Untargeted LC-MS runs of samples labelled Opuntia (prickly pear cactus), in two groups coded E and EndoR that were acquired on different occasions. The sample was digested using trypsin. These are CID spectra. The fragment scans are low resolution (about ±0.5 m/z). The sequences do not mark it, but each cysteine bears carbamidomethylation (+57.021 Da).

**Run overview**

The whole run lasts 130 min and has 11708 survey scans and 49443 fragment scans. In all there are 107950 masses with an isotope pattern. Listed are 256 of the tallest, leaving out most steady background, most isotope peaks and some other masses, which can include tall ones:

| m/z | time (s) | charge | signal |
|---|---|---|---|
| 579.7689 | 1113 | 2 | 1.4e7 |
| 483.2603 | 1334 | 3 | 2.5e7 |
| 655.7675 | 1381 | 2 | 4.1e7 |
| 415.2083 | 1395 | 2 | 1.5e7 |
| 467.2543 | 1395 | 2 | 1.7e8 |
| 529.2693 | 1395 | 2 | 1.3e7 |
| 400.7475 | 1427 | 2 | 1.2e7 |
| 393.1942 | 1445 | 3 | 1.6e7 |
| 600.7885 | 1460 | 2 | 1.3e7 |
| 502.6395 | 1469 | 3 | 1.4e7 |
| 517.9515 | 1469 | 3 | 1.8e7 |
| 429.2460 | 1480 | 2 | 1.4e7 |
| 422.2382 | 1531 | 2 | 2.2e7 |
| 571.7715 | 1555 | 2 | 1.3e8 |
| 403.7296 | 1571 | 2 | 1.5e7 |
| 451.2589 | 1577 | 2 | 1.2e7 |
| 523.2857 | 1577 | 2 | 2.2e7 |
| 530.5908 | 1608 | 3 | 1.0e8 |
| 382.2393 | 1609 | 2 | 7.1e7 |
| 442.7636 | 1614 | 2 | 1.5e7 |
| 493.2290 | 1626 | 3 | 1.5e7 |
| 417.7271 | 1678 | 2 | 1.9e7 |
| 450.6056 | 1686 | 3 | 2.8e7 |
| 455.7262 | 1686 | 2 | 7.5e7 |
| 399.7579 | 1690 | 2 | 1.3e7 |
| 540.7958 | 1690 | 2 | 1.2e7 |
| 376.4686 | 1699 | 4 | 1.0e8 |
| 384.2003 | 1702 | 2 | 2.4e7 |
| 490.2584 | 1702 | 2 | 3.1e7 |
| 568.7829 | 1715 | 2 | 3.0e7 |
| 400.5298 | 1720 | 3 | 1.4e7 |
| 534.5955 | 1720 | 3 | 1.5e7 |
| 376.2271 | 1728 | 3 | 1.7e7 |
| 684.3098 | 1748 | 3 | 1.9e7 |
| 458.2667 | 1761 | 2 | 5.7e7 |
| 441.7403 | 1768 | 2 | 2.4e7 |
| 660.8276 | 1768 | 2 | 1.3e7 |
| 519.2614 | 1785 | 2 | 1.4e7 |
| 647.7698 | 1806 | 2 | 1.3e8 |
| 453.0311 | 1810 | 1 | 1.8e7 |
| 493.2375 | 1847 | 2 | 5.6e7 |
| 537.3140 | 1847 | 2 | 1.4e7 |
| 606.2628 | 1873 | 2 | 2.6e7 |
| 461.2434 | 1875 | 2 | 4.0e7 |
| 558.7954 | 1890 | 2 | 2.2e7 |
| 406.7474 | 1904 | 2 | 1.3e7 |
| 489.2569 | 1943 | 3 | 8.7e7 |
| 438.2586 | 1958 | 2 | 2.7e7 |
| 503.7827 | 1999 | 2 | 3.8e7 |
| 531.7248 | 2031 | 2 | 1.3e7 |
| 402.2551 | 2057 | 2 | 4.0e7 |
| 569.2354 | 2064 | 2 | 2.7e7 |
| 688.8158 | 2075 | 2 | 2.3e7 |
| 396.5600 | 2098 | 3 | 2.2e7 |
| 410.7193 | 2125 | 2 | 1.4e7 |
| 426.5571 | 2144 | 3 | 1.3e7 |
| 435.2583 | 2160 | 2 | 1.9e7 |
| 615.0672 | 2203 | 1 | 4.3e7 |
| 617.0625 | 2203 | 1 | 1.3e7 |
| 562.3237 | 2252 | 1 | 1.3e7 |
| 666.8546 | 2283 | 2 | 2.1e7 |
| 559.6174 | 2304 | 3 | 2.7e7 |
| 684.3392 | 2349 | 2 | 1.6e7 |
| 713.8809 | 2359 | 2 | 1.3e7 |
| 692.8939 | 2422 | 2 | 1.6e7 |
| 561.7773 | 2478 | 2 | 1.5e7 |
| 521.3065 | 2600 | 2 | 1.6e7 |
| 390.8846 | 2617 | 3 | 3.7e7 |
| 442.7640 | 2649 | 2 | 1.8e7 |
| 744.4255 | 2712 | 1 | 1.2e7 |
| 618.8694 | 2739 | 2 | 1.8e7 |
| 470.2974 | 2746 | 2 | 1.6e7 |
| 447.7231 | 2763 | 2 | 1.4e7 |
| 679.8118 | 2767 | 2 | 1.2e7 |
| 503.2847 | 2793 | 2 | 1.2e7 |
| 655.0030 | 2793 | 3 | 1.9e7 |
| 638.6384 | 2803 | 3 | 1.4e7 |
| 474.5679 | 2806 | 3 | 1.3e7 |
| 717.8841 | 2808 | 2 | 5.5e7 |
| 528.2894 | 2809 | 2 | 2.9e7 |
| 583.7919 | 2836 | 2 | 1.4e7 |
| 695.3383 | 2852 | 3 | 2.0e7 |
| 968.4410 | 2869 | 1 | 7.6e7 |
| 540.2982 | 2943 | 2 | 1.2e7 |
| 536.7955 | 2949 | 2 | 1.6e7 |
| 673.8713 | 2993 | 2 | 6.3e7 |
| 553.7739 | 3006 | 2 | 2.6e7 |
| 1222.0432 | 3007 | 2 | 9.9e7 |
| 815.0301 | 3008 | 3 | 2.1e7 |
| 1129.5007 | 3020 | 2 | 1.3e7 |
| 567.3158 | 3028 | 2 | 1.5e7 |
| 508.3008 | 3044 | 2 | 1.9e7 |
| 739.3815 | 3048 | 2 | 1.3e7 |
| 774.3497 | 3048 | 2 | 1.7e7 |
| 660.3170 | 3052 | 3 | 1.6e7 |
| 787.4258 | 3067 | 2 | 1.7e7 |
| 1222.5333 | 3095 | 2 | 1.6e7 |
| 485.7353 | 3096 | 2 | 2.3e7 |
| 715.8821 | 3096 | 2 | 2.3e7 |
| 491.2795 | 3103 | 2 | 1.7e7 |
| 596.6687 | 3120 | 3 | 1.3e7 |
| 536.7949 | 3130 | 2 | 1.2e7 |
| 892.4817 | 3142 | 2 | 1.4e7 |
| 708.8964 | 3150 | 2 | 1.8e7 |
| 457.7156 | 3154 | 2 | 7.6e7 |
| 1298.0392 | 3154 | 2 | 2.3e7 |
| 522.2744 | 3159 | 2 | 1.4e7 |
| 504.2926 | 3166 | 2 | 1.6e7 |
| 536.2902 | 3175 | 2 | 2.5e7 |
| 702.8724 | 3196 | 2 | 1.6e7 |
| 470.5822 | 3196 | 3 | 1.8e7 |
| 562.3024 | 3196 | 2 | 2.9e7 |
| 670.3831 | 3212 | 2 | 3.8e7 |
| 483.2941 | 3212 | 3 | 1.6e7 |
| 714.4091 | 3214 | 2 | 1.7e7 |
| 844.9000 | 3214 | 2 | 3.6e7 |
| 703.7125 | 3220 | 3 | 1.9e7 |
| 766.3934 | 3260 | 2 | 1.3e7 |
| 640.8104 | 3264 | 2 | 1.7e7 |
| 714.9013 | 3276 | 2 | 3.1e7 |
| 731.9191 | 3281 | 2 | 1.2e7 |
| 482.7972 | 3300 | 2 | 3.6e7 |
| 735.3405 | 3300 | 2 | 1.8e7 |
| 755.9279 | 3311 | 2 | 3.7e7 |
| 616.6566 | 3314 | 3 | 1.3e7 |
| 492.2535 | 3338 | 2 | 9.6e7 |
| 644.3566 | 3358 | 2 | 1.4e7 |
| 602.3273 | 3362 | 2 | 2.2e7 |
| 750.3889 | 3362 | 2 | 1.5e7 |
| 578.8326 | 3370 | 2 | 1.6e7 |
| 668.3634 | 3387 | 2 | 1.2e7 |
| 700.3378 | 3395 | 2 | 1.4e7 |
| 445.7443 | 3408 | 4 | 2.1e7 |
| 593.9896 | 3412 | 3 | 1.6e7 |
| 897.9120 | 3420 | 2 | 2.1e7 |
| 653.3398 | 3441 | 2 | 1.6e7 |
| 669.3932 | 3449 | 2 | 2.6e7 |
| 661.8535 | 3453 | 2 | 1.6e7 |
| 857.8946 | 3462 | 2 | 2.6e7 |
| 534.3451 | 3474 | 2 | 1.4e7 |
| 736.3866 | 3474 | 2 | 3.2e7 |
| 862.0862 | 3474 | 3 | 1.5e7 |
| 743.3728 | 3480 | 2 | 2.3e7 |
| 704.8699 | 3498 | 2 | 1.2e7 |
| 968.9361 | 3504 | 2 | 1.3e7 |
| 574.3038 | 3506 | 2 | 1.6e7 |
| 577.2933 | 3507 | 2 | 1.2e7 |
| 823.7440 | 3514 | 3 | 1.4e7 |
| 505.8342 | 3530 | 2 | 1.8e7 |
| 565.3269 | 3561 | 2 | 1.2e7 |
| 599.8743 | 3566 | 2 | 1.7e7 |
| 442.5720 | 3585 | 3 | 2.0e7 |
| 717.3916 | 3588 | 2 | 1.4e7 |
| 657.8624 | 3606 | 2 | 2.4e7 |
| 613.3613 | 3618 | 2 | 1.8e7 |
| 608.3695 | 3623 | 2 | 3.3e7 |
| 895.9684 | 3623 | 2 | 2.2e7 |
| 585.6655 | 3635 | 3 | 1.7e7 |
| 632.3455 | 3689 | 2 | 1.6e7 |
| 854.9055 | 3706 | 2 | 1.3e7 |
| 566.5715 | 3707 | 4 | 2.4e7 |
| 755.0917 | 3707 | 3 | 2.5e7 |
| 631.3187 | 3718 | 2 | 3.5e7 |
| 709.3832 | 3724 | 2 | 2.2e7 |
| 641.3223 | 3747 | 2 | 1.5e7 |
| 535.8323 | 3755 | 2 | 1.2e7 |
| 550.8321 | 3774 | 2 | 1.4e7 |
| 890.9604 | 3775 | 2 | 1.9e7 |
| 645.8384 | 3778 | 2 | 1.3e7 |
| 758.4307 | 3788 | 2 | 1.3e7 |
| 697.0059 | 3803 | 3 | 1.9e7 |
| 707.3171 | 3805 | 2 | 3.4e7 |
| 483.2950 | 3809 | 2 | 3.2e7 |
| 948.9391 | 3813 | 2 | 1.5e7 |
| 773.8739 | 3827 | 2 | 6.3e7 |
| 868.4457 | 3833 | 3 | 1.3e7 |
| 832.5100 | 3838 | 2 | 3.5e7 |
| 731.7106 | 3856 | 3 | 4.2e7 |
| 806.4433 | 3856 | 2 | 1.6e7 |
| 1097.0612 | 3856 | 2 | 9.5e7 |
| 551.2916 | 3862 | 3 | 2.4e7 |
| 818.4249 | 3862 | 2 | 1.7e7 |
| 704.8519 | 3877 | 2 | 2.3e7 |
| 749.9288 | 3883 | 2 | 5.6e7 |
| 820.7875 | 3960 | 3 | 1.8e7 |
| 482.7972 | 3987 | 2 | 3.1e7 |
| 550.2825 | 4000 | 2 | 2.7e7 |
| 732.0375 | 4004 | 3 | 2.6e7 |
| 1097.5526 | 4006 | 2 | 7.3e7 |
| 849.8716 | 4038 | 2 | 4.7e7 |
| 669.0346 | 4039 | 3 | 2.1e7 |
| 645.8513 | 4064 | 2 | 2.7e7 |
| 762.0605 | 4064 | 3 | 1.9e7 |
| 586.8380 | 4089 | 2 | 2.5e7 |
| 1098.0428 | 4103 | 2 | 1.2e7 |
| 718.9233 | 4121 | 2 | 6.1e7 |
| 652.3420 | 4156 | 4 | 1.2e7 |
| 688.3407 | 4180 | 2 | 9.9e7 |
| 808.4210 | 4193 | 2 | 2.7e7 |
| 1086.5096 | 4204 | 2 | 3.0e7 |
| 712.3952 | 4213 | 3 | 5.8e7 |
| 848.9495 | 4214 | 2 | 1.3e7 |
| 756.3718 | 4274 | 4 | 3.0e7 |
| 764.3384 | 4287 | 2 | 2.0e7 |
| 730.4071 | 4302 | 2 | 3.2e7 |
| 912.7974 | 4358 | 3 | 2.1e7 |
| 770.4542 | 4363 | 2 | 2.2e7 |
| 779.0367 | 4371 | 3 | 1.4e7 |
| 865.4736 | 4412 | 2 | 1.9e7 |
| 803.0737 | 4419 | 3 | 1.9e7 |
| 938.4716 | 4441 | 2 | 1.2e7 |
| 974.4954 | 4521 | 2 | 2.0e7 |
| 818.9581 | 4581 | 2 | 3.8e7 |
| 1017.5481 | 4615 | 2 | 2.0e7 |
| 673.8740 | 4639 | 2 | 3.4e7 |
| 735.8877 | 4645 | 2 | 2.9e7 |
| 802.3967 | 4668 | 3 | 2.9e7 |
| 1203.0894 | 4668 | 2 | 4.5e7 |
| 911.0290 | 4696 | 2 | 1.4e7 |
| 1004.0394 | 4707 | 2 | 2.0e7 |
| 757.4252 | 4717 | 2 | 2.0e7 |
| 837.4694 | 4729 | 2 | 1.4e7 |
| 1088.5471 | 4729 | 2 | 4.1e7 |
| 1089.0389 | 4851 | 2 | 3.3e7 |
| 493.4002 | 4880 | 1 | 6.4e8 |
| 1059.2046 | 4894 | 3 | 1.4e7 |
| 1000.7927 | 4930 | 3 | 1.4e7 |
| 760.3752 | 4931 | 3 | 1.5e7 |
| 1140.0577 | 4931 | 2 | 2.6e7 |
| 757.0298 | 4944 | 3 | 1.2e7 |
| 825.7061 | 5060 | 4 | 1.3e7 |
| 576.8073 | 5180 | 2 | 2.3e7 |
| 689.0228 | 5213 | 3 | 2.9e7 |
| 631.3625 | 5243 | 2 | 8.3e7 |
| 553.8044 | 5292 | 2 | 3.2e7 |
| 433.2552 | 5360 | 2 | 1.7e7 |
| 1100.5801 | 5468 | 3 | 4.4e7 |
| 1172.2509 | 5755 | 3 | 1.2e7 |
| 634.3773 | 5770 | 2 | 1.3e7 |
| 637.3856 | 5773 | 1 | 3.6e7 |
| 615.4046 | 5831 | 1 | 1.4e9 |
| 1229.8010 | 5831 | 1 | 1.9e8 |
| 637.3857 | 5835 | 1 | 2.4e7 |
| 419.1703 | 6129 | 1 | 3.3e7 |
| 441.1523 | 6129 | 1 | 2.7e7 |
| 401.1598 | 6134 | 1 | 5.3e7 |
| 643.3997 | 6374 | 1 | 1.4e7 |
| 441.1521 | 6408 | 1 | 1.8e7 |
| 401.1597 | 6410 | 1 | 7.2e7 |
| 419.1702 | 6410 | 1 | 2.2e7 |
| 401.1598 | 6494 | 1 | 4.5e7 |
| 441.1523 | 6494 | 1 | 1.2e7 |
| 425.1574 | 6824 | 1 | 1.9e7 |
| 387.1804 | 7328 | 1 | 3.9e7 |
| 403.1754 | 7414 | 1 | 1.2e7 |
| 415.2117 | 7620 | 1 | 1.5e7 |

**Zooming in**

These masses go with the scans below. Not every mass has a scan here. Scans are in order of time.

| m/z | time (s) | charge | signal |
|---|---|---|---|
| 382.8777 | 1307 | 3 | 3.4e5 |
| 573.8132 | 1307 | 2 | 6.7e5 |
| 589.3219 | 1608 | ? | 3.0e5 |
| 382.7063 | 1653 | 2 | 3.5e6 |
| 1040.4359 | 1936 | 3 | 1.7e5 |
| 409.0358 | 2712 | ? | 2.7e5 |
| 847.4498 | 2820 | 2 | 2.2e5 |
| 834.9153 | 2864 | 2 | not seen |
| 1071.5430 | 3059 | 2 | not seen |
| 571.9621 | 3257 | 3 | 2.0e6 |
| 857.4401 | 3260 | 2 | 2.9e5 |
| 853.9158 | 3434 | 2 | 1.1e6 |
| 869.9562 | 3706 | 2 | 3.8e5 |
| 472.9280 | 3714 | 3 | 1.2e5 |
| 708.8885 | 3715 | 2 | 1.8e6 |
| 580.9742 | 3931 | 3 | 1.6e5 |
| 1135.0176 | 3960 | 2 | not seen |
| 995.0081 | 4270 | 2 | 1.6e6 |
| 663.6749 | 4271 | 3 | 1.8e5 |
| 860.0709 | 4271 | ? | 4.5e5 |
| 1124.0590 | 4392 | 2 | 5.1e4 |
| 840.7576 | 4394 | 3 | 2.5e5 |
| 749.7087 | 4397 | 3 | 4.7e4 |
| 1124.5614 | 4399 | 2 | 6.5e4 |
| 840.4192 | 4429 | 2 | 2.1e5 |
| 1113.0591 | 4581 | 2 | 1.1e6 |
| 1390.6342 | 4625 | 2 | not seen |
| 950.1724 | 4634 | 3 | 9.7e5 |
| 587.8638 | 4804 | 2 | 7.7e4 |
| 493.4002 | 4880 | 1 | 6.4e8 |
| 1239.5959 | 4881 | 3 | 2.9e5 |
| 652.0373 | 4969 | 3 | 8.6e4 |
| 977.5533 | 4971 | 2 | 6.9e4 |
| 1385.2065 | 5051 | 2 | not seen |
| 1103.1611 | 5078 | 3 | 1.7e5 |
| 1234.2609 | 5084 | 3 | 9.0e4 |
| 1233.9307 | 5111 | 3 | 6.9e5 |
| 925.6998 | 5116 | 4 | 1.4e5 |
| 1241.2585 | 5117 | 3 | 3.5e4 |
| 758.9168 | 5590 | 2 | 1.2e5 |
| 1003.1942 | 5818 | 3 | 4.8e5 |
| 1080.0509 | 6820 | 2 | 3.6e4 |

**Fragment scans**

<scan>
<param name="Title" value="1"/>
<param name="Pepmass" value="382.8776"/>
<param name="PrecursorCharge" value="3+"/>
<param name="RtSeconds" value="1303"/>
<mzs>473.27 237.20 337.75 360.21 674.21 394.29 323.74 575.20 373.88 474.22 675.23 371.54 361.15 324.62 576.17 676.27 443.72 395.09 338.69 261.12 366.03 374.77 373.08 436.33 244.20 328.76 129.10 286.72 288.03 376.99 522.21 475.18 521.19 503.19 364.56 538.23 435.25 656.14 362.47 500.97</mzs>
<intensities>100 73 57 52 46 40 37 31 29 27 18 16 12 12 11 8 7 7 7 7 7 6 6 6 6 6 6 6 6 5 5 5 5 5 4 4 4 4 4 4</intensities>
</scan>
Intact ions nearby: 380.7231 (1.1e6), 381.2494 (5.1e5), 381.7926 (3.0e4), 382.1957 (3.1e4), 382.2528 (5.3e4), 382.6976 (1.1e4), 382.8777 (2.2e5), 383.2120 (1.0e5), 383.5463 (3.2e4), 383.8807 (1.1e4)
Ions assigned:
y2 261.12
y3 360.21
y4 473.27
y4++ 237.20
y5++ 286.72
b5 575.20
b5++ 288.03
b6 674.21
b6++ 337.75
b7++ 394.29
b8++ 443.72
y1-H2O 129.10
y4 isotope 474.22
b5 isotope 576.17
b6 isotope 675.23
Call: KMEEGVIVNK
Match confidence: firm, 98%

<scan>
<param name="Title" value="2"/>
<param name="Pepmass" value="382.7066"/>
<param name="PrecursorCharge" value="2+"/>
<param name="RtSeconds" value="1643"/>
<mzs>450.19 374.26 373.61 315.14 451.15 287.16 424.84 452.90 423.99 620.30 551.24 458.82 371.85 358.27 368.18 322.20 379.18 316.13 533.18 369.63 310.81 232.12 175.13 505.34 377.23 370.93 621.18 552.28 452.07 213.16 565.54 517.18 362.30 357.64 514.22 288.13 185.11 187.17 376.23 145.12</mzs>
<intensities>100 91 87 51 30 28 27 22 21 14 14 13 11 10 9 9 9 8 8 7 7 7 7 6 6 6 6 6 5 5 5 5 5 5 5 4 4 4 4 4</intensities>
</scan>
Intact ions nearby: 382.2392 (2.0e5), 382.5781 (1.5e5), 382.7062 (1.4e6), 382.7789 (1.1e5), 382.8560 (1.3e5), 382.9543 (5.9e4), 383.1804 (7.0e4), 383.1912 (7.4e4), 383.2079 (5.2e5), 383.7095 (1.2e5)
Ions assigned:
y1 175.13
y2 232.12
y3 379.18
y4 450.19
y6 620.30
y6++ 310.81
b2 145.12
b4 315.14
b6 533.18
b5-H2O 368.18
a4 287.16
precursor-H2O++ 373.61
y4 isotope 451.15
y6 isotope 621.18
Call: GSGIAFGR
Match confidence: good, 95%

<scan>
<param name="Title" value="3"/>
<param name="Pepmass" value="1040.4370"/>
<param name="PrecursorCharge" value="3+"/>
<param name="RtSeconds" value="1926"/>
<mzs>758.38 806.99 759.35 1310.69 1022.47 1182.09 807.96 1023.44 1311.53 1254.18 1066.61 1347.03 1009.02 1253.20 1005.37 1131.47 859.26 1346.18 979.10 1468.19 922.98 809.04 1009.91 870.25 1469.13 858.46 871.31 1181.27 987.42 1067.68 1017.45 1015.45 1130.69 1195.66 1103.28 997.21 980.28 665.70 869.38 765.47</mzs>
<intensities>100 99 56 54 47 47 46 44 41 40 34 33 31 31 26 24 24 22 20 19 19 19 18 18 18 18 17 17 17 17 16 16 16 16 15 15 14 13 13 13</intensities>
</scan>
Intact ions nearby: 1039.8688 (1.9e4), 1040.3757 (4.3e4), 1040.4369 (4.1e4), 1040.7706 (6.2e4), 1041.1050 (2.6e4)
Ions assigned:
y7 758.38
y14++ 765.47
y16++ 858.46
y17++ 922.98
y19++ 1009.02
y20++ 1066.61
y21++ 1131.47
y22++ 1195.66
y23++ 1253.20
y24++ 1310.69
y25++ 1346.18
y27++ 1468.19
y27+++ 979.10
b8 859.26
b10 1103.28
b19++ 1017.45
b22++ 1181.27
y8-NH3 869.38
y7 isotope 759.35
Call: LADEADDEEDGDEGEAEKDEAQPSAQEVK
Match confidence: firm, 99%

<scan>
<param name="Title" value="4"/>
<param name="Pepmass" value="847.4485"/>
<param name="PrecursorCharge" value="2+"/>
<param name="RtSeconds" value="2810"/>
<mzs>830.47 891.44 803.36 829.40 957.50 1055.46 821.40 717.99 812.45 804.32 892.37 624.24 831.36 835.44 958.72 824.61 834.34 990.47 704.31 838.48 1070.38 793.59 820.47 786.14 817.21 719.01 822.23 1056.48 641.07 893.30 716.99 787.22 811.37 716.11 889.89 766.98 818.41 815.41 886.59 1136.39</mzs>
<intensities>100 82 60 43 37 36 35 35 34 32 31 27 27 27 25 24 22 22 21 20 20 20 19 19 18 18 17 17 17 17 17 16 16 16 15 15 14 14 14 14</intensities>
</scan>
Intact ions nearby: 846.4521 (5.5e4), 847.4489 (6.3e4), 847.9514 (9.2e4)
Ions assigned:
y5 624.24
y7 834.34
y8 891.44
y9 990.47
b6 704.31
b7 803.36
b9 957.50
b10 1070.38
precursor-H2O++ 838.48
b7 isotope 804.32
y8 isotope 892.37
Call: VYQGQQVGPITFQTK
Match confidence: good, 90%

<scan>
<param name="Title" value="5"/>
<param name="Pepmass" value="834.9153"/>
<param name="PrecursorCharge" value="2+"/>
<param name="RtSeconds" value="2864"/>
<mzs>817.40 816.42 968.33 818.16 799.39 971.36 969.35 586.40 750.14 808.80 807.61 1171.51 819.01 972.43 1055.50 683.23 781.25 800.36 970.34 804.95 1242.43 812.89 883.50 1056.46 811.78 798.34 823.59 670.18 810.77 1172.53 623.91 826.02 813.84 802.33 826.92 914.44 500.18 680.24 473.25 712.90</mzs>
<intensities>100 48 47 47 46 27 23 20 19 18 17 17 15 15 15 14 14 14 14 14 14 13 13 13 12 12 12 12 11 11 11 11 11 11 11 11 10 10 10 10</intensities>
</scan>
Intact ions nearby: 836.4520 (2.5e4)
Ions assigned:
y4 500.18
y6 670.18
y7 799.39
y8 914.44
y9 971.36
y11 1171.51
y11++ 586.40
y12 1242.43
y7-H2O 781.25
b7-H2O 680.24
precursor-H2O++ 826.02
y7 isotope 800.36
y9 isotope 972.43
y11 isotope 1172.53
Call: SPNQASLGDEGIDLPR
Match confidence: firm, 99%

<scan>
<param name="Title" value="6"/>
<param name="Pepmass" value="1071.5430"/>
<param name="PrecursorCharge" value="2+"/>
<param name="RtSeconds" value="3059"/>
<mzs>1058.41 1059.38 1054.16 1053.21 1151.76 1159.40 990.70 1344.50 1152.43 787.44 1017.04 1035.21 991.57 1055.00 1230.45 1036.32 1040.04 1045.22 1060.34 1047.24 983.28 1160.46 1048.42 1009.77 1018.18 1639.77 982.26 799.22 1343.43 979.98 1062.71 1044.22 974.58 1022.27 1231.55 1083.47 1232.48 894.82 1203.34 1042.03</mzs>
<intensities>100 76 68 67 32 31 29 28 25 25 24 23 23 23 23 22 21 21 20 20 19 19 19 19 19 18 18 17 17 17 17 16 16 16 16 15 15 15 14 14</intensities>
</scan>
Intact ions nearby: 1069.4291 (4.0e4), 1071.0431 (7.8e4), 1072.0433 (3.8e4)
Ions assigned:
y10 1058.41
y11 1159.40
y12 1230.45
y13 1343.43
b10 982.26
b11 1083.47
y10 isotope 1059.38
y11 isotope 1160.46
y12 isotope 1231.55
Call: LAGCTPVVLATPPGQDGSICK via the M+1 peak
Match confidence: tentative, 60%

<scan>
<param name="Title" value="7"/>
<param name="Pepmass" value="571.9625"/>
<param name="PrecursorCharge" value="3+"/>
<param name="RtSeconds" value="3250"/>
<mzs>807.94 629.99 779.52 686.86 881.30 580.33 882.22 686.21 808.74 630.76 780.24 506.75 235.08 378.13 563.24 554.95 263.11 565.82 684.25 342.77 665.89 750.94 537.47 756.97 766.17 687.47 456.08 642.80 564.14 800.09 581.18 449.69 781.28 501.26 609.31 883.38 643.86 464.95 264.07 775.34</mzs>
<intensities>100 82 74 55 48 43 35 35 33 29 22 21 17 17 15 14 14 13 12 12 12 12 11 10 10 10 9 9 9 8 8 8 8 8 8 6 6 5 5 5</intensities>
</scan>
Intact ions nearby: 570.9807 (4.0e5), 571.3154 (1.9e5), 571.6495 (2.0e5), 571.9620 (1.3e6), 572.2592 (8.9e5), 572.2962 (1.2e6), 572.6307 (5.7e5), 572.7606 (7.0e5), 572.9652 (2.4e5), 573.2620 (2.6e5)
Ions assigned:
y5 684.25
y10++ 580.33
y11++ 629.99
y12++ 686.86
y13++ 750.94
y14++ 779.52
y15++ 807.94
b5 456.08
b6 554.95
y9++ or b11-H2O++ 506.75
precursor-H2O+++ 565.82
Call: VGGEIVFGGVDPQHFR
Match confidence: firm, 99%

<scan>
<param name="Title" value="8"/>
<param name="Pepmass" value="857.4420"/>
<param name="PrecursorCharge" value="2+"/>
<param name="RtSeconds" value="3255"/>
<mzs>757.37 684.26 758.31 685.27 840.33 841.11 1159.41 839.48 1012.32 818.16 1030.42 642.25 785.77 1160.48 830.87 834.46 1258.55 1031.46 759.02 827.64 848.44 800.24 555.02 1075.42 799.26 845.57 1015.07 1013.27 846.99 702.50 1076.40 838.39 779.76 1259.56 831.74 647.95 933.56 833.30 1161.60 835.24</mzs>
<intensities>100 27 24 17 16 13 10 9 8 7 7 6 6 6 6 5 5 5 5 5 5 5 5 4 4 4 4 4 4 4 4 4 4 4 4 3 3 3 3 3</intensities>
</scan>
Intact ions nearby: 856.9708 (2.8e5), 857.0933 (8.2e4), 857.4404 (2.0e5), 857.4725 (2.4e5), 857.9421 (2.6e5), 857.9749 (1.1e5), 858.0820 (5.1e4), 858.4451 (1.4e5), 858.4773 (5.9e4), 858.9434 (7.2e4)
Ions assigned:
y6 799.26
y10 1159.41
y11 1258.55
b11 1030.42
y5 or b7-H2O 684.26
precursor-H2O++ 848.44
b11 isotope 1031.46
y10 isotope 1160.48
y11 isotope 1259.56
Call: VGGEIVFGGVDPQHFR
Match confidence: good, 90%

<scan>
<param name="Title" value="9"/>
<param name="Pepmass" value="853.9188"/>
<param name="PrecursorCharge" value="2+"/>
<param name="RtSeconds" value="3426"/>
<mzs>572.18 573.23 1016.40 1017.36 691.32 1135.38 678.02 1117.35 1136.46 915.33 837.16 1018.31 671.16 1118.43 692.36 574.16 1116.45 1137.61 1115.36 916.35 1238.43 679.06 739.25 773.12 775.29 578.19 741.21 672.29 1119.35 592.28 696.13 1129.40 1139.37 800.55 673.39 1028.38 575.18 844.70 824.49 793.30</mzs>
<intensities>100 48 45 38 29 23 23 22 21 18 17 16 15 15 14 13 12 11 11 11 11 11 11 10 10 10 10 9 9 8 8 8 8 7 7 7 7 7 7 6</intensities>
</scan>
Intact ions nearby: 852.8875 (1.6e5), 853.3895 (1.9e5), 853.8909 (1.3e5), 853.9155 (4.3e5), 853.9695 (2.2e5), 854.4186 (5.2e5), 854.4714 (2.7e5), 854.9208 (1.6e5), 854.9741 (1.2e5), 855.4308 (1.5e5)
Ions assigned:
y5 572.18
y6 671.16
y8 915.33
y9 1028.38
y10 1115.36
b10 1135.38
b10-H2O 1117.35
precursor-H2O++ 844.70
y5 isotope 573.23
y8 isotope 916.35
b10-H2O isotope 1118.43
Call: TEFDVSIDEVPSNVR
Match confidence: firm, 99%

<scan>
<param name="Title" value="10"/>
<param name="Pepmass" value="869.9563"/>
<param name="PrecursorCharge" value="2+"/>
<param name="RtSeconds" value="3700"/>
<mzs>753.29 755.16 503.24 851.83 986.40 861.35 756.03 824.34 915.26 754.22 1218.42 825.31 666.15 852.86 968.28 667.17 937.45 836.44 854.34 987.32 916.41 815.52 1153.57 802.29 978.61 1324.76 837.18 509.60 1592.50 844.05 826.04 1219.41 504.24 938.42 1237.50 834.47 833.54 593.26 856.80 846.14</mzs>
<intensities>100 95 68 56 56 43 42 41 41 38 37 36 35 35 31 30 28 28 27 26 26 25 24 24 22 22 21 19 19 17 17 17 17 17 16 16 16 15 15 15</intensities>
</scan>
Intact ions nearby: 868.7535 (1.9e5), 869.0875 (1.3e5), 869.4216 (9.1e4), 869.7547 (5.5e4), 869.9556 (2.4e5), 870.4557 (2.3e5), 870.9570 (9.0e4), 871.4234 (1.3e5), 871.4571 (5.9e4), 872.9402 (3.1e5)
Ions assigned:
y4 503.24
y5 666.15
y6 753.29
y7 824.34
y8 937.45
y12 1324.76
y15++ 834.47
b8 802.29
b9 915.26
b10 986.40
y4 isotope 504.24
y6 isotope 754.22
b9 isotope 916.41
y8 isotope 938.42
b10 isotope 987.32
Call: AMLVTASQLASYDQIK
Match confidence: firm, 99%

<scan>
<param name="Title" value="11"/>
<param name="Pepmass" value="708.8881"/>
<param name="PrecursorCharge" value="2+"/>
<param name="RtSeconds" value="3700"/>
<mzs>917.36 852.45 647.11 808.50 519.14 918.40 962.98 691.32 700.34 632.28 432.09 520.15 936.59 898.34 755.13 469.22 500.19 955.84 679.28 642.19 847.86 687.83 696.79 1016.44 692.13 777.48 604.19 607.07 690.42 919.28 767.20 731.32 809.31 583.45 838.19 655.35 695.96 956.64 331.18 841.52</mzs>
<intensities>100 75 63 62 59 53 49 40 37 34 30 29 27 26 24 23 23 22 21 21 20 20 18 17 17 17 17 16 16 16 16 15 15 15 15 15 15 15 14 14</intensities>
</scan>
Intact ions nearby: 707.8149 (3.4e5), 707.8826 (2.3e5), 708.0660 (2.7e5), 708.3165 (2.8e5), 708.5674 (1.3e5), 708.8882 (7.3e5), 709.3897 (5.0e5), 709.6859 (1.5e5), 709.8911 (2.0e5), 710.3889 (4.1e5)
Ions assigned:
y3 331.18
y4 432.09
y5 519.14
y6 632.28
y7 731.32
y9 917.36
y10 1016.44
b5 500.19
b9 898.34
b8-H2O 767.20
y9 isotope 918.40
Call: IESAVGEVLSTVGR
Match confidence: firm, 99%

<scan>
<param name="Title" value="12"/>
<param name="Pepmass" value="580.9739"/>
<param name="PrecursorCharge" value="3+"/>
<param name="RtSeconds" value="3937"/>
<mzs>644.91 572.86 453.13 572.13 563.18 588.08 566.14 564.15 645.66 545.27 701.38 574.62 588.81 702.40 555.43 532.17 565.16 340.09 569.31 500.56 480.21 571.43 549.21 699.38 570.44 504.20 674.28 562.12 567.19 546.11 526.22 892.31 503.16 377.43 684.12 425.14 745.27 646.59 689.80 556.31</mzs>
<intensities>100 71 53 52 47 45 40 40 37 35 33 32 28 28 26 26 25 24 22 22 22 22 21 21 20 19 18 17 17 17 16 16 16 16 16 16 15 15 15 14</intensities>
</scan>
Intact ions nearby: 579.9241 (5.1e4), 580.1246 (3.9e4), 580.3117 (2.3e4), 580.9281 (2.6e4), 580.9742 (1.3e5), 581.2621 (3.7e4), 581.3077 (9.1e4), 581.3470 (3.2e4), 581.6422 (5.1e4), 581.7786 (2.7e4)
Ions assigned:
y4 480.21
y6++ 377.43
y11++ 644.91
y12++ 701.38
b3 340.09
b4 453.13
b5 566.14
b5-NH3 or y5-H2O 549.21
y10++ or b10++ 588.08
Call: [Gln->pyro-Glu]-QEVLLGHLDWSPVHK
Match confidence: good, 90%

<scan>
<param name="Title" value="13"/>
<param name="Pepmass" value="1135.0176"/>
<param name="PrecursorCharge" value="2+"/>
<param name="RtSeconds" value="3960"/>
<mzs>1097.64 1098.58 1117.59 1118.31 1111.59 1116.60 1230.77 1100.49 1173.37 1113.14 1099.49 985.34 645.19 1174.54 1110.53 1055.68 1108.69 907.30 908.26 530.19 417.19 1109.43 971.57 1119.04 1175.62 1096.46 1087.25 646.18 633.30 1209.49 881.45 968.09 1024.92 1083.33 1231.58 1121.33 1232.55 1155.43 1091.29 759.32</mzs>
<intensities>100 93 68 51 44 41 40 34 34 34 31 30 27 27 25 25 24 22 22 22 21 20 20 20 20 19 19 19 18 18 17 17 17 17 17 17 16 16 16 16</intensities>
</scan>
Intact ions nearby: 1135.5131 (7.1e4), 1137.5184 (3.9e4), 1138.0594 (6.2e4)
Ions assigned:
y3 417.19
y4 530.19
y5 645.19
y8 985.34
y9 1116.60
y10 1173.37
y14++ 759.32
y16++ 881.45
b8 968.09
b10 1096.46
y10-H2O 1155.43
y10 isotope 1174.54
Call: YACIDETDGAGMNLLDINQR
Match confidence: firm, 99%

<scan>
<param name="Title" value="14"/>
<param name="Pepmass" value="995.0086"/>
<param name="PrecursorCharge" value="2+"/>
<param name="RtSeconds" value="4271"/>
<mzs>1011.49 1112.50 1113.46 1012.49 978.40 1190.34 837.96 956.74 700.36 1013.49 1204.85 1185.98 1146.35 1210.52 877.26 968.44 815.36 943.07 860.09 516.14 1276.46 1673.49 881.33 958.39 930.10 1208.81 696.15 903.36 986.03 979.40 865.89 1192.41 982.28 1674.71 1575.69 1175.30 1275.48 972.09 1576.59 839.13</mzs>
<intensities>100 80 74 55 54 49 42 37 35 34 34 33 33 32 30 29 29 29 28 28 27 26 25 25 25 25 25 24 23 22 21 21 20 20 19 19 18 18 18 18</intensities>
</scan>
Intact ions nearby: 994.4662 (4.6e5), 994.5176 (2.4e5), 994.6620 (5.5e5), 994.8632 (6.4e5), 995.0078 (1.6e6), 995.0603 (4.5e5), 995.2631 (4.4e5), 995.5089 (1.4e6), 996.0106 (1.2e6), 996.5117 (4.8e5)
Ions assigned:
y5 516.14
y7 700.36
y8 815.36
y10 1011.49
y11 1112.50
y12 1275.48
y15 1575.69
y16++ 837.96
b7 877.26
b8 978.40
b6-H2O 696.15
precursor-H2O++ 986.03
b8 isotope 979.40
y10 isotope 1012.49
y15 isotope 1576.59
Call: WQVGDQYTPVDAIAQGLK
Match confidence: good, 90%

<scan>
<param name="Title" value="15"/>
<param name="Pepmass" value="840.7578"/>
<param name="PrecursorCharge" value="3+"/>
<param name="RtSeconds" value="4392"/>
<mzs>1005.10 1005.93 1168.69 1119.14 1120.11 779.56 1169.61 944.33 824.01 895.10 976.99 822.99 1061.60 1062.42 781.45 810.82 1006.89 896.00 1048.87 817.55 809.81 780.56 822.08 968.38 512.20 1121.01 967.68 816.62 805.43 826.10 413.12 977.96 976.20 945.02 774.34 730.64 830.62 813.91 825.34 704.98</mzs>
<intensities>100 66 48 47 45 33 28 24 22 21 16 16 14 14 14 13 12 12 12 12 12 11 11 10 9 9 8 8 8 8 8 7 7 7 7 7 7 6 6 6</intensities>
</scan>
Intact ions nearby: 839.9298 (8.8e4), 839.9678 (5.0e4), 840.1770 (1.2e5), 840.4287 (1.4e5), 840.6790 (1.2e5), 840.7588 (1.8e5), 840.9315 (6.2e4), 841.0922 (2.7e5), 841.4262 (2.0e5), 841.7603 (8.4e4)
Ions assigned:
y13++ 730.64
y15++ 830.62
y16++ 895.10
y18++ 1005.10
y20++ 1119.14
y21++ 1168.69
y21+++ 779.56
b5 512.20
b16++ 822.99
y17-H2O++ 967.68
b16-H2O++ 813.91
b10 or y19++ 1061.60
Call: ALVDLGYEVTTIQGALNNDDRDK
Match confidence: good, 90%

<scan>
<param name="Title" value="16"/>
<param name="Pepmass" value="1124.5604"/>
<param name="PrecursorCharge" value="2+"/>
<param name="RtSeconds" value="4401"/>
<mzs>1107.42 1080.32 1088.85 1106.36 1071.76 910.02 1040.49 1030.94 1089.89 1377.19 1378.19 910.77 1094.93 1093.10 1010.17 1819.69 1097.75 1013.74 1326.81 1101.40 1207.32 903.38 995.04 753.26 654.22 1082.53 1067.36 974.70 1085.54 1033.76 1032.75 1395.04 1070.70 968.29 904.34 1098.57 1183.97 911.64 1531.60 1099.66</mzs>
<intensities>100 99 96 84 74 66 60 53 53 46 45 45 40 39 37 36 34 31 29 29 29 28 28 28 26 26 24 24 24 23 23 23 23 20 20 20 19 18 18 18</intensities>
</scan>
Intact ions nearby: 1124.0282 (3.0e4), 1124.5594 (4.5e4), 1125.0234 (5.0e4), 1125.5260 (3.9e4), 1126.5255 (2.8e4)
Ions assigned:
y6 654.22
y7 753.26
y17++ 910.02
y19++ 1040.49
y20++ 1088.85
Call: APPYPGQDSLQQVIVFGDMGK via the M+1 peak
Match confidence: speculative, 25%
Not ruled out: M[Oxidation]GDIRPLTGSNGEIRKNCGR via the M+1 peak - speculative, 10%

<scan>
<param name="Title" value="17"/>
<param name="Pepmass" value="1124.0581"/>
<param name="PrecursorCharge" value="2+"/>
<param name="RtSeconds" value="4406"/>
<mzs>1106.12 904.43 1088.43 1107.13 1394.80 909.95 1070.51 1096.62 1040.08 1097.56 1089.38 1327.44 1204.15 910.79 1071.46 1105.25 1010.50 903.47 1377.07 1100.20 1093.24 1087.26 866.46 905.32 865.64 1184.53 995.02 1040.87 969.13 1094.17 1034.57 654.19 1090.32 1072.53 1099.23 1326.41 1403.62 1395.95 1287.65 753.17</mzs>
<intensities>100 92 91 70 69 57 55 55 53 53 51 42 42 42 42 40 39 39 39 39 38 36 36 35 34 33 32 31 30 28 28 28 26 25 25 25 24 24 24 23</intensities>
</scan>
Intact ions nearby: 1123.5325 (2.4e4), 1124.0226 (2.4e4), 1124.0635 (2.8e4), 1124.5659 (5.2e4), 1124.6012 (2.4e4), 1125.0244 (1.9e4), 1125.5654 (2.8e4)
Ions assigned:
y6 654.19
y7 753.17
y8 866.46
y17++ 909.95
y19++ 1040.08
y13-H2O 1403.62
Call: APPYPGQDSLQQVIVFGDMGK
Match confidence: good, 90%

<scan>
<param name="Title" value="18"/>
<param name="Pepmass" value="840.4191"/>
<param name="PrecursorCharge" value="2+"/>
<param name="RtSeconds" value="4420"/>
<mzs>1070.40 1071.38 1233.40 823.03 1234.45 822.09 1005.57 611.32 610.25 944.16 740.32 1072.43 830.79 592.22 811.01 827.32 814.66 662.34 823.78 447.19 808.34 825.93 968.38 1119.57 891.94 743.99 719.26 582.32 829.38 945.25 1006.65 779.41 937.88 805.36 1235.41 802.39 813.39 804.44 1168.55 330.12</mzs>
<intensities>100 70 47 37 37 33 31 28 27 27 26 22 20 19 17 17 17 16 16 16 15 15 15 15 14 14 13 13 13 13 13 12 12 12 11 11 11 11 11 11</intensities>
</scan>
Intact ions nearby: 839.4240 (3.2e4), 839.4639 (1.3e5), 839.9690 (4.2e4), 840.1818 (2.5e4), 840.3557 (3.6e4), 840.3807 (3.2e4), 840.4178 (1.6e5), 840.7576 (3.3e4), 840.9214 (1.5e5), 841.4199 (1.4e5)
Ions assigned:
y10 1070.40
y11 1233.40
y13++ 740.32
b4 447.19
b5 610.25
y8-H2O 808.34
b3-H2O 330.12
b5-H2O 592.22
a5 582.32
y10 isotope 1071.38
y11 isotope 1234.45
Call: VTFVYPFTTAFGDSK
Match confidence: fair, 80%

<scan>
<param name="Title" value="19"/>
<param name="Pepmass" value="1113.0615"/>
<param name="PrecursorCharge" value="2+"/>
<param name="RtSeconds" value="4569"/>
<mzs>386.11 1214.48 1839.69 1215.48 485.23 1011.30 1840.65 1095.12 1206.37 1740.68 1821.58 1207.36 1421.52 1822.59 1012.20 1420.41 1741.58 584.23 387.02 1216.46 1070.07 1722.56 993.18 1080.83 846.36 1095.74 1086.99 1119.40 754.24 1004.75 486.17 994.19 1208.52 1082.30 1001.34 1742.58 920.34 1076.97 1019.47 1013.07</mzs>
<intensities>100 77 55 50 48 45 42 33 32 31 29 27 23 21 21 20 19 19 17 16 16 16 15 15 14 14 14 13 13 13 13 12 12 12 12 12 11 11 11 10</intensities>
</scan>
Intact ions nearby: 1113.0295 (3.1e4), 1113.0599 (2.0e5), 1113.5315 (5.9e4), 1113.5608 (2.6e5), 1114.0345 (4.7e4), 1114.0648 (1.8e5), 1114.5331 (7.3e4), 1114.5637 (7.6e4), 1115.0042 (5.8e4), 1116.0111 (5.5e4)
Ions assigned:
y4 386.11
y5 485.23
y6 584.23
y8 754.24
y11 1119.40
y12 1206.37
y14 1420.41
b9 920.34
b10 1019.47
b17 1740.68
b18 1839.69
b10-H2O 1001.34
b17-H2O 1722.56
b18-H2O 1821.58
y4 isotope 387.02
y5 isotope 486.17
y12 isotope 1207.36
b17 isotope 1741.58
b18-H2O isotope 1822.59
b18 isotope 1840.65
Call: LTASFDGIDVSSYDGLVVPGGR
Match confidence: good, 90%

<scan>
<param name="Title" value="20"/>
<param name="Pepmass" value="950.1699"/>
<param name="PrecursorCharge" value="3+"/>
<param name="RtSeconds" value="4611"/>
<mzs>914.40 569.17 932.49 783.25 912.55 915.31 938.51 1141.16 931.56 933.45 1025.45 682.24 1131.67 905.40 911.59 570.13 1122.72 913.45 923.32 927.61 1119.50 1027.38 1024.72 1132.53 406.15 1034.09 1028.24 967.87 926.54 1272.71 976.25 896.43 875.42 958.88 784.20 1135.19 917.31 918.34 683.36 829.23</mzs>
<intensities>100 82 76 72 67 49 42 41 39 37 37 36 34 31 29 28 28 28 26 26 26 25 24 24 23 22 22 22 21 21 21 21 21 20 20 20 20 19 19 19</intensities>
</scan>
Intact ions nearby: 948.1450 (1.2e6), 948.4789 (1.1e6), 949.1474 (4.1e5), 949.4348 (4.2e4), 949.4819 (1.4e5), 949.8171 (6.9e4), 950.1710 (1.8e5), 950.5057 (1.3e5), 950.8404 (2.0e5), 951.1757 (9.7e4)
Ions assigned:
y4 406.15
y5 569.17
y6 682.24
y7 783.25
y8 914.40
y9 1027.38
y16++ 912.55
y20++ 1119.50
b9 1025.45
b16++ 911.59
b17++ 967.87
b22++ 1272.71
b17-H2O++ 958.88
b20-H2O++ 1131.67
a8 or y8-H2O 896.43
y5 isotope 570.13
y6 isotope 683.36
y7 isotope 784.20
y8 isotope 915.31
Call: ELLKQPQSTPLTVEEQIMTIYTGTK
Match confidence: good, 90%

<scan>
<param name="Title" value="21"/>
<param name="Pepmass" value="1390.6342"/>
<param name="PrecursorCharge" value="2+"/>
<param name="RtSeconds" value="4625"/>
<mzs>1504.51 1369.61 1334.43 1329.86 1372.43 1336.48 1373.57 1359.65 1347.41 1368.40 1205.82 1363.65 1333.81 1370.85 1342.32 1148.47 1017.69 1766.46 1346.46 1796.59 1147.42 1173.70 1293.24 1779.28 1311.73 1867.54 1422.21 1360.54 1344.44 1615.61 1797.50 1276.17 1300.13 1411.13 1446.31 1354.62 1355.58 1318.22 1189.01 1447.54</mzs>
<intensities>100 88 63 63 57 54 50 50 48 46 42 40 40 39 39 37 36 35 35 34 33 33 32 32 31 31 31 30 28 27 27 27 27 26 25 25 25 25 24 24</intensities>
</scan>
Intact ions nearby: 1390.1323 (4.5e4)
Ions assigned:
y13 1504.51
y15 1796.59
y16 1867.54
y23++ 1333.81
b10 1147.42
y14-H2O 1615.61
b11 or y22-H2O++ 1276.17
y15 isotope 1797.50
Call: NPETDDQLAYEGPDFLDLDEN[Deamidated]LQK
Match confidence: speculative, 20%
Not ruled out: NPETDDQLAYEGPDFLDLDENLQK via the M+1 peak - speculative, 15%; RWTFSRANEGYTGCGPVVEMSYGR - speculative, 10%; NPETDDQLAYEGPDFLDLDENLQ[Deamidated]K - speculative, 5%

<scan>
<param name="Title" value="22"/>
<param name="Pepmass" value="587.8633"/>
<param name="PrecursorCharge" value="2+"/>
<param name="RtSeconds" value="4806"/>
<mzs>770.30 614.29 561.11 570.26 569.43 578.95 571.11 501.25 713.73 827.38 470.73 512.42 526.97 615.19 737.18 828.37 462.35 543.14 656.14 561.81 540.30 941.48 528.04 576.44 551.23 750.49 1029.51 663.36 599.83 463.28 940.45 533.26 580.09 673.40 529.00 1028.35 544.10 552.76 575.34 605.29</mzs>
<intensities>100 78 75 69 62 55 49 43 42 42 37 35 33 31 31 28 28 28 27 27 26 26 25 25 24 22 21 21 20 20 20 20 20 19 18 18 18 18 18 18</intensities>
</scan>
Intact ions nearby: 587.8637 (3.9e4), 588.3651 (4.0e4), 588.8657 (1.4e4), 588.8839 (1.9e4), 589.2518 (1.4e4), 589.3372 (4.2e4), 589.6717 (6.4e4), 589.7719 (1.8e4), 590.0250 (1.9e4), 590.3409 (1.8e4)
Ions assigned:
y4 501.25
y5 614.29
y7 827.38
y8 940.45
y8++ 470.73
b5 561.11
b9 1028.35
b5-H2O 543.14
b6-H2O 656.14
precursor-H2O++ 578.95
y5 isotope 615.19
y7 isotope 828.37
Call: FSINVLQLLK
Match confidence: firm, 99%

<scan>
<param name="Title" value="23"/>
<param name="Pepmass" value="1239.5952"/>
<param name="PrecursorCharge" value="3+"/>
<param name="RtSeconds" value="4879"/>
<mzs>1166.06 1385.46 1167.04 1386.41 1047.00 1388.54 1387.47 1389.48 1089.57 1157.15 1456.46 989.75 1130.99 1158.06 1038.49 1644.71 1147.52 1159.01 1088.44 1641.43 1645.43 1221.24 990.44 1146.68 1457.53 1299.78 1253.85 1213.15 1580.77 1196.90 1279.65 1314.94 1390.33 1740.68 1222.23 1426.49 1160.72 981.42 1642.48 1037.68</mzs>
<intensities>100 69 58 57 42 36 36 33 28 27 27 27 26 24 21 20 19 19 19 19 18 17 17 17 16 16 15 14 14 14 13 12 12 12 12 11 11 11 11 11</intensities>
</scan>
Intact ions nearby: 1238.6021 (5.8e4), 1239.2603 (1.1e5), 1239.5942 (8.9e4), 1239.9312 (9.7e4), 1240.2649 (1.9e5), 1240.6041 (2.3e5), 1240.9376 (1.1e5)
Ions assigned:
y12 1385.46
y13 1456.46
y15 1641.43
b17++ 981.42
b18++ 1037.68
b21++ 1166.06
b24++ 1314.94
b29++ 1644.71
y9 or y19++ 1088.44
b21-H2O++ or y31+++ 1157.15
y12 isotope 1386.41
y13 isotope 1457.53
y15 isotope 1642.48
Call: VM[Oxidation]TILDVLSNHSVDEEYLGQAPEASWEEEPAIK via the M+1 peak
Match confidence: tentative, 55%

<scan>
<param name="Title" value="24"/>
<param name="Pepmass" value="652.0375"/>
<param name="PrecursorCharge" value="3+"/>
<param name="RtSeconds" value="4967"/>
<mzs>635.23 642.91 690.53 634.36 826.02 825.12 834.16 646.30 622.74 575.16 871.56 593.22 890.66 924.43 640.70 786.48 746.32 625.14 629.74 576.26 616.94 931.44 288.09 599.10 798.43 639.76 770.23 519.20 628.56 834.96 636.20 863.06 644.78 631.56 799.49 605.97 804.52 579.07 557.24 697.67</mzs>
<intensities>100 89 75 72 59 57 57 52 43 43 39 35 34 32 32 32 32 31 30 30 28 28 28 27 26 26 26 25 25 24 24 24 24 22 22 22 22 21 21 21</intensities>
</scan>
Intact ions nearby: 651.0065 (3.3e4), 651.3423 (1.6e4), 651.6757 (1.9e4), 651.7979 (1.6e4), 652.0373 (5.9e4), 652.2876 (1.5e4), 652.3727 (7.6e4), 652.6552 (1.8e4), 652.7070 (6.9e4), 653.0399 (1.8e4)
Ions assigned:
y2 288.09
y5 575.16
y6 646.30
y13++ 629.74
y17++ 786.48
y19++ 871.56
b11 924.43
b12++ 519.20
b16++ 690.53
b18++ 798.43
b19++ 834.16
b20++ 890.66
y5-H2O 557.24
Call: VIGIASGVAGVIDGVADTAIR
Match confidence: good, 90%

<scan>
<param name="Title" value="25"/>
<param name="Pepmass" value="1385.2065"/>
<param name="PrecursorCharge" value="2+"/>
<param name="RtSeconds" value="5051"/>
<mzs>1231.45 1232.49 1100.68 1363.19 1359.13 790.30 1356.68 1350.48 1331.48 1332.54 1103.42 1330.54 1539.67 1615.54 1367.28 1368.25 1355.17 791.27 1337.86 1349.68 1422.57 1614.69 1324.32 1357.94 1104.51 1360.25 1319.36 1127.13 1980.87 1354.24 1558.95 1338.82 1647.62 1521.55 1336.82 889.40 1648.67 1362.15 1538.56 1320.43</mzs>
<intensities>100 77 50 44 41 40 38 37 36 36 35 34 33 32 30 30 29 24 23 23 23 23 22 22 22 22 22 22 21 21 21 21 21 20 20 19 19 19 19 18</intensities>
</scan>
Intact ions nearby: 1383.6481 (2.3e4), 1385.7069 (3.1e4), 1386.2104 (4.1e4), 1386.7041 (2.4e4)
Ions assigned:
y6 790.30
y7 889.40
y9 1103.42
y11 1231.45
y12 1330.54
y15 1614.69
b14 1538.56
b13-NH3 1422.57
y6 isotope 791.27
y9 isotope 1104.51
y11 isotope 1232.49
Call: EAMNILQNLQGNIVGADVVEFNPQR
Match confidence: good, 90%

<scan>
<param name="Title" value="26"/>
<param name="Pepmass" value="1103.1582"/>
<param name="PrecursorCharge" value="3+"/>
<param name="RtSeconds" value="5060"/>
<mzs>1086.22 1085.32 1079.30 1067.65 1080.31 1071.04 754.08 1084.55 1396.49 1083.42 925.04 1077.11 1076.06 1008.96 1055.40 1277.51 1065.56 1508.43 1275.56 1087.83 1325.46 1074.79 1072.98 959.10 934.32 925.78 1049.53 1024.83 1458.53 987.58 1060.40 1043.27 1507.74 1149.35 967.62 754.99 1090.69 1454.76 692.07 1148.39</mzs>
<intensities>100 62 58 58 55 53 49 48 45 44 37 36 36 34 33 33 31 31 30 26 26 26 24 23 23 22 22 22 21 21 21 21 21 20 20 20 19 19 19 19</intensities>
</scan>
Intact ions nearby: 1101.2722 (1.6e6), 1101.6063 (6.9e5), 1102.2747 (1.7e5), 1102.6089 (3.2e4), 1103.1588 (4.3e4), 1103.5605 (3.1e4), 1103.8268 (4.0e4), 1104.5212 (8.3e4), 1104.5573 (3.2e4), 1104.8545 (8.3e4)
Ions assigned:
y11 1148.39
y15++ 754.08
y19++ 925.04
y22++ 1055.40
y27++ 1275.56
b17 1458.53
b25-H2O++ 1071.04
Call: GPGGMPGGFPGGMPGGFPGGMPGGFPGGMPNVDFSK via the M+1 peak
Match confidence: speculative, 35%
Not ruled out: GPGGMPGGFPGGMPGGFPGGMPGGFPGGMPN[Deamidated]VDFSK - speculative, 25%

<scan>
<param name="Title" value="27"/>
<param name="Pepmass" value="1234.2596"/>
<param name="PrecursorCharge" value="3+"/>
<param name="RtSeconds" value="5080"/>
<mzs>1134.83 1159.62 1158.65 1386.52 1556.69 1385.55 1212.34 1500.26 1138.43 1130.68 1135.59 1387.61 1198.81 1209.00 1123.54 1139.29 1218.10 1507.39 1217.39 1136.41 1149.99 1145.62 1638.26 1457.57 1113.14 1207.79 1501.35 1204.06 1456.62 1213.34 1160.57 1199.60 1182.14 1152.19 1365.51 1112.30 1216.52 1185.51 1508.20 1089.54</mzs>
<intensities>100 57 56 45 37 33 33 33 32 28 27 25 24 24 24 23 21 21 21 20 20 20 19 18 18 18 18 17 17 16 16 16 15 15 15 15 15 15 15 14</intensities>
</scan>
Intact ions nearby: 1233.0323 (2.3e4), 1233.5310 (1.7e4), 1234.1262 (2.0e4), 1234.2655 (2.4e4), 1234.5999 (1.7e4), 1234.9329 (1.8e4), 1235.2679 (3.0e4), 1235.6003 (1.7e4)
Ions assigned:
y10 1159.62
y12 1385.55
y13 1456.62
y24++ 1365.51
b21++ 1158.65
y10 isotope 1160.57
y13 isotope 1457.57
Call: VMTILDVLSN[Deamidated]HSVDEEYLGQAPEASWEEEPAIK
Match confidence: speculative, 20%
Not ruled out: VMTILDVLSNHSVDEEYLGQ[Deamidated]APEASWEEEPAIK - speculative, 5%

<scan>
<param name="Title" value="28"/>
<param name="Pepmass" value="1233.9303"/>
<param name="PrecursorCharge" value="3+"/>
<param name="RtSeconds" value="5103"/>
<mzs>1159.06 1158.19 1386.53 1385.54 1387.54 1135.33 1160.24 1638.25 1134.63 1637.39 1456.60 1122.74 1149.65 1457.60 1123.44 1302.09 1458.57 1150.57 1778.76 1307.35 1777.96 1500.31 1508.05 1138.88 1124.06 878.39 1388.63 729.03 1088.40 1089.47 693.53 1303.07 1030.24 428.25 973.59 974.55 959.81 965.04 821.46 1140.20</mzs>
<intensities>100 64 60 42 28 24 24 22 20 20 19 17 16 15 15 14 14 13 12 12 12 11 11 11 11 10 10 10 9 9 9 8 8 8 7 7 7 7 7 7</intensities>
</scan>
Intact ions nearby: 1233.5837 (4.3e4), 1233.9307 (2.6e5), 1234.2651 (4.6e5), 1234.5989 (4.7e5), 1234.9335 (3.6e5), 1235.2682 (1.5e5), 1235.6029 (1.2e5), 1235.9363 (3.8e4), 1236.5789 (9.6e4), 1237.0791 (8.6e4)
Ions assigned:
y4 428.25
y12 1385.54
y12++ 693.53
y13 1456.60
y13++ 729.03
y15++ 821.46
y16++ 878.39
y17++ 959.81
b17++ 973.59
b18++ 1030.24
b20++ 1122.74
b21++ 1158.19
b27++ 1508.05
y9 or y19++ 1088.40
y13 isotope 1457.60
Call: VMTILDVLSNHSVDEEYLGQAPEASWEEEPAIK
Match confidence: good, 90%

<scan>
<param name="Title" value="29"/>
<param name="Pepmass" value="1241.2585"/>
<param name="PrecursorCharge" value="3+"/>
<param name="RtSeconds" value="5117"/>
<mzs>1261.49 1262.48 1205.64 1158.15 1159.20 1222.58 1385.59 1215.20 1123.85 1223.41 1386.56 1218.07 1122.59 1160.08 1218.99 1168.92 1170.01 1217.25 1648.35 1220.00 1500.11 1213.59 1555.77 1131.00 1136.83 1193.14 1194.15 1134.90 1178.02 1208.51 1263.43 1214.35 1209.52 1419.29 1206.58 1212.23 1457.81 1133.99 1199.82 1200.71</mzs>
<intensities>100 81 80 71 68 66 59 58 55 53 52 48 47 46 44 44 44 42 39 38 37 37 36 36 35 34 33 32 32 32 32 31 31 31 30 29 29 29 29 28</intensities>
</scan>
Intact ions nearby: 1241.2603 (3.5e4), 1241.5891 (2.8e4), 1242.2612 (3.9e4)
Ions assigned: -
Call: none found

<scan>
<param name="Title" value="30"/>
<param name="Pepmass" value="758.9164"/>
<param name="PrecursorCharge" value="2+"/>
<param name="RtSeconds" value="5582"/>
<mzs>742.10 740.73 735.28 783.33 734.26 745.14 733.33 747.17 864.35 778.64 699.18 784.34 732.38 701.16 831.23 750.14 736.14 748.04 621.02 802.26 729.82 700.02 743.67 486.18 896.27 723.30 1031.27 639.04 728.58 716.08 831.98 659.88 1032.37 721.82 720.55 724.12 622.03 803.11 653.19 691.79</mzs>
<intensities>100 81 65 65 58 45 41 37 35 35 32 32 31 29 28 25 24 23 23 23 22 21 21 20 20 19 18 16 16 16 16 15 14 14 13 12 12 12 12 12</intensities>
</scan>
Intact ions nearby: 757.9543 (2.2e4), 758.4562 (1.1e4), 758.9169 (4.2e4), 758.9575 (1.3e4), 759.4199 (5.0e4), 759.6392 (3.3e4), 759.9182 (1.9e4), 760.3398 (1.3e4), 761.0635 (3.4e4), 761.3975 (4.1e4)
Ions assigned:
y5 486.18
y8 783.33
y9 896.27
b6 621.02
b7 734.26
b8 831.23
b10 1031.27
b6 isotope 622.03
y8 isotope 784.34
b10 isotope 1032.37
Call: DYAASLLPSLSPALV
Match confidence: good, 90%

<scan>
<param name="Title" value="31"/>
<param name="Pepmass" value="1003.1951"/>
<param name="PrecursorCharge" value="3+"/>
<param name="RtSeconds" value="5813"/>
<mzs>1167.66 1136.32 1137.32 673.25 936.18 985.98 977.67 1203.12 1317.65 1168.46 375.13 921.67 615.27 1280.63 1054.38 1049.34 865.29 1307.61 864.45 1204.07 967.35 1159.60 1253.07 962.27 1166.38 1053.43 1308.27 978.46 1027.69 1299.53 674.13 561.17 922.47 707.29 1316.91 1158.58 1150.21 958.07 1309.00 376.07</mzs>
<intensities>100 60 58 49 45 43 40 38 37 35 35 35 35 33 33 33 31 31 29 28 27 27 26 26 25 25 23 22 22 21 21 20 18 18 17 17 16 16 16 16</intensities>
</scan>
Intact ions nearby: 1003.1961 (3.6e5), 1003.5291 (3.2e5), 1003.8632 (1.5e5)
Ions assigned:
y3 375.13
y5 561.17
y9 962.27
y10 1049.34
y11 1136.32
y12 1299.53
y14++ 707.29
y17++ 864.45
y19++ 977.67
y23++ 1167.66
y24++ 1203.12
y25++ 1253.07
y26++ 1317.65
b6 673.25
b10 1053.43
b11 1166.38
b18++ 936.18
b23++ 1159.60
y23-H2O++ 1158.58
b8-H2O 865.29
b26-H2O++ 1307.61
b6 isotope 674.13
Call: LLFEVAPLGLLIENAGGYSSDGTQSVLDK via the M+1 peak
Match confidence: firm, 99%

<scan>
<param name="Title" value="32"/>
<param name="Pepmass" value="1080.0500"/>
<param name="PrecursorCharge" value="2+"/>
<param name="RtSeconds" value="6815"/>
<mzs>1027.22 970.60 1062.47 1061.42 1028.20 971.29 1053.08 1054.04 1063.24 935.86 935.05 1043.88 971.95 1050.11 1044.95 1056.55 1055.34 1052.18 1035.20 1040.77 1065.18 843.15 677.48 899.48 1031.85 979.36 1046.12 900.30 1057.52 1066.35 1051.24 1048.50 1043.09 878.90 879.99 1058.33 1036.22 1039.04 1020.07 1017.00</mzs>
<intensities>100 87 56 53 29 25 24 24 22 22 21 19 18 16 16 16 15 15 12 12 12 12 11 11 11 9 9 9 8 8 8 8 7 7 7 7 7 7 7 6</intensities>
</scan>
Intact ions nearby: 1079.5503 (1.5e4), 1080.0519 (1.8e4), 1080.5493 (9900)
Ions assigned: -
Call: TPDVGGNSTTQEVVDAIIAALS via the M+1 peak
Match confidence: tentative, 60%

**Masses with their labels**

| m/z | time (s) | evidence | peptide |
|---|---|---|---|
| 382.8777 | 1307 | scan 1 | KMEEGVIVNK |
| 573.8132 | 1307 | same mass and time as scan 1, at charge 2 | KMEEGVIVNK |
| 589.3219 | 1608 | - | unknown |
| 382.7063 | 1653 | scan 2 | GSGIAFGR |
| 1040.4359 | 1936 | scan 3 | LADEADDEEDGDEGEAEKDEAQPSAQEVK |
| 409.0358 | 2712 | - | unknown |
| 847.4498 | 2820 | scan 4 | VYQGQQVGPITFQTK |
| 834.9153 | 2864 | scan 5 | SPNQASLGDEGIDLPR |
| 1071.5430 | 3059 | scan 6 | LAGCTPVVLATPPGQDGSICK via the M+1 peak (uncertain) |
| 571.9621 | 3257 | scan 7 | VGGEIVFGGVDPQHFR |
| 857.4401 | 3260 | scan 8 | VGGEIVFGGVDPQHFR |
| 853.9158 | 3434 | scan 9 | TEFDVSIDEVPSNVR |
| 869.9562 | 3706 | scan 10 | AMLVTASQLASYDQIK |
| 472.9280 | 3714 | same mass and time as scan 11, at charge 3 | IESAVGEVLSTVGR |
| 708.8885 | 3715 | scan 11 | IESAVGEVLSTVGR |
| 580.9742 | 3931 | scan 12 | [Gln->pyro-Glu]-QEVLLGHLDWSPVHK |
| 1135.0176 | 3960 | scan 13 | YACIDETDGAGMNLLDINQR |
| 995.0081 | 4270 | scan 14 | WQVGDQYTPVDAIAQGLK |
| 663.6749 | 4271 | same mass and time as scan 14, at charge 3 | WQVGDQYTPVDAIAQGLK |
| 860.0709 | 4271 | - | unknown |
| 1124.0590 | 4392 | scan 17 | APPYPGQDSLQQVIVFGDMGK |
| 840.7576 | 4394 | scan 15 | ALVDLGYEVTTIQGALNNDDRDK |
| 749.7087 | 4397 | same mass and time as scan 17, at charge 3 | APPYPGQDSLQQVIVFGDMGK |
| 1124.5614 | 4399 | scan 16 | APPYPGQDSLQQVIVFGDMGK via the M+1 peak (only a guess) |
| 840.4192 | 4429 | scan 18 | VTFVYPFTTAFGDSK (uncertain) |
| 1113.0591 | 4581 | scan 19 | LTASFDGIDVSSYDGLVVPGGR |
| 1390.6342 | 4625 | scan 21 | NPETDDQLAYEGPDFLDLDEN[Deamidated]LQK (only a guess) |
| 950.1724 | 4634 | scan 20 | ELLKQPQSTPLTVEEQIMTIYTGTK |
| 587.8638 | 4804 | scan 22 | FSINVLQLLK |
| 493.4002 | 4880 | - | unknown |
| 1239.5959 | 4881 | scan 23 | VM[Oxidation]TILDVLSNHSVDEEYLGQAPEASWEEEPAIK via the M+1 peak (uncertain) |
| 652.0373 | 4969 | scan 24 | VIGIASGVAGVIDGVADTAIR |
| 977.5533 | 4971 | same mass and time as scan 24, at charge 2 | VIGIASGVAGVIDGVADTAIR |
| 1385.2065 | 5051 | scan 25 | EAMNILQNLQGNIVGADVVEFNPQR |
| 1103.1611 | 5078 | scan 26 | GPGGMPGGFPGGMPGGFPGGMPGGFPGGMPNVDFSK via the M+1 peak (only a guess) |
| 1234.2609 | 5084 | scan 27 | VMTILDVLSN[Deamidated]HSVDEEYLGQAPEASWEEEPAIK (only a guess) |
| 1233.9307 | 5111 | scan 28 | VMTILDVLSNHSVDEEYLGQAPEASWEEEPAIK |
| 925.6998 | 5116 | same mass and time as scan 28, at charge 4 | VMTILDVLSNHSVDEEYLGQAPEASWEEEPAIK |
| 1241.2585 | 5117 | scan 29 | unknown |
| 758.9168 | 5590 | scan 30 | DYAASLLPSLSPALV |
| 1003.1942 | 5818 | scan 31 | LLFEVAPLGLLIENAGGYSSDGTQSVLDK via the M+1 peak |
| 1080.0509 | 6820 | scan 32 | TPDVGGNSTTQEVVDAIIAALS via the M+1 peak (uncertain) |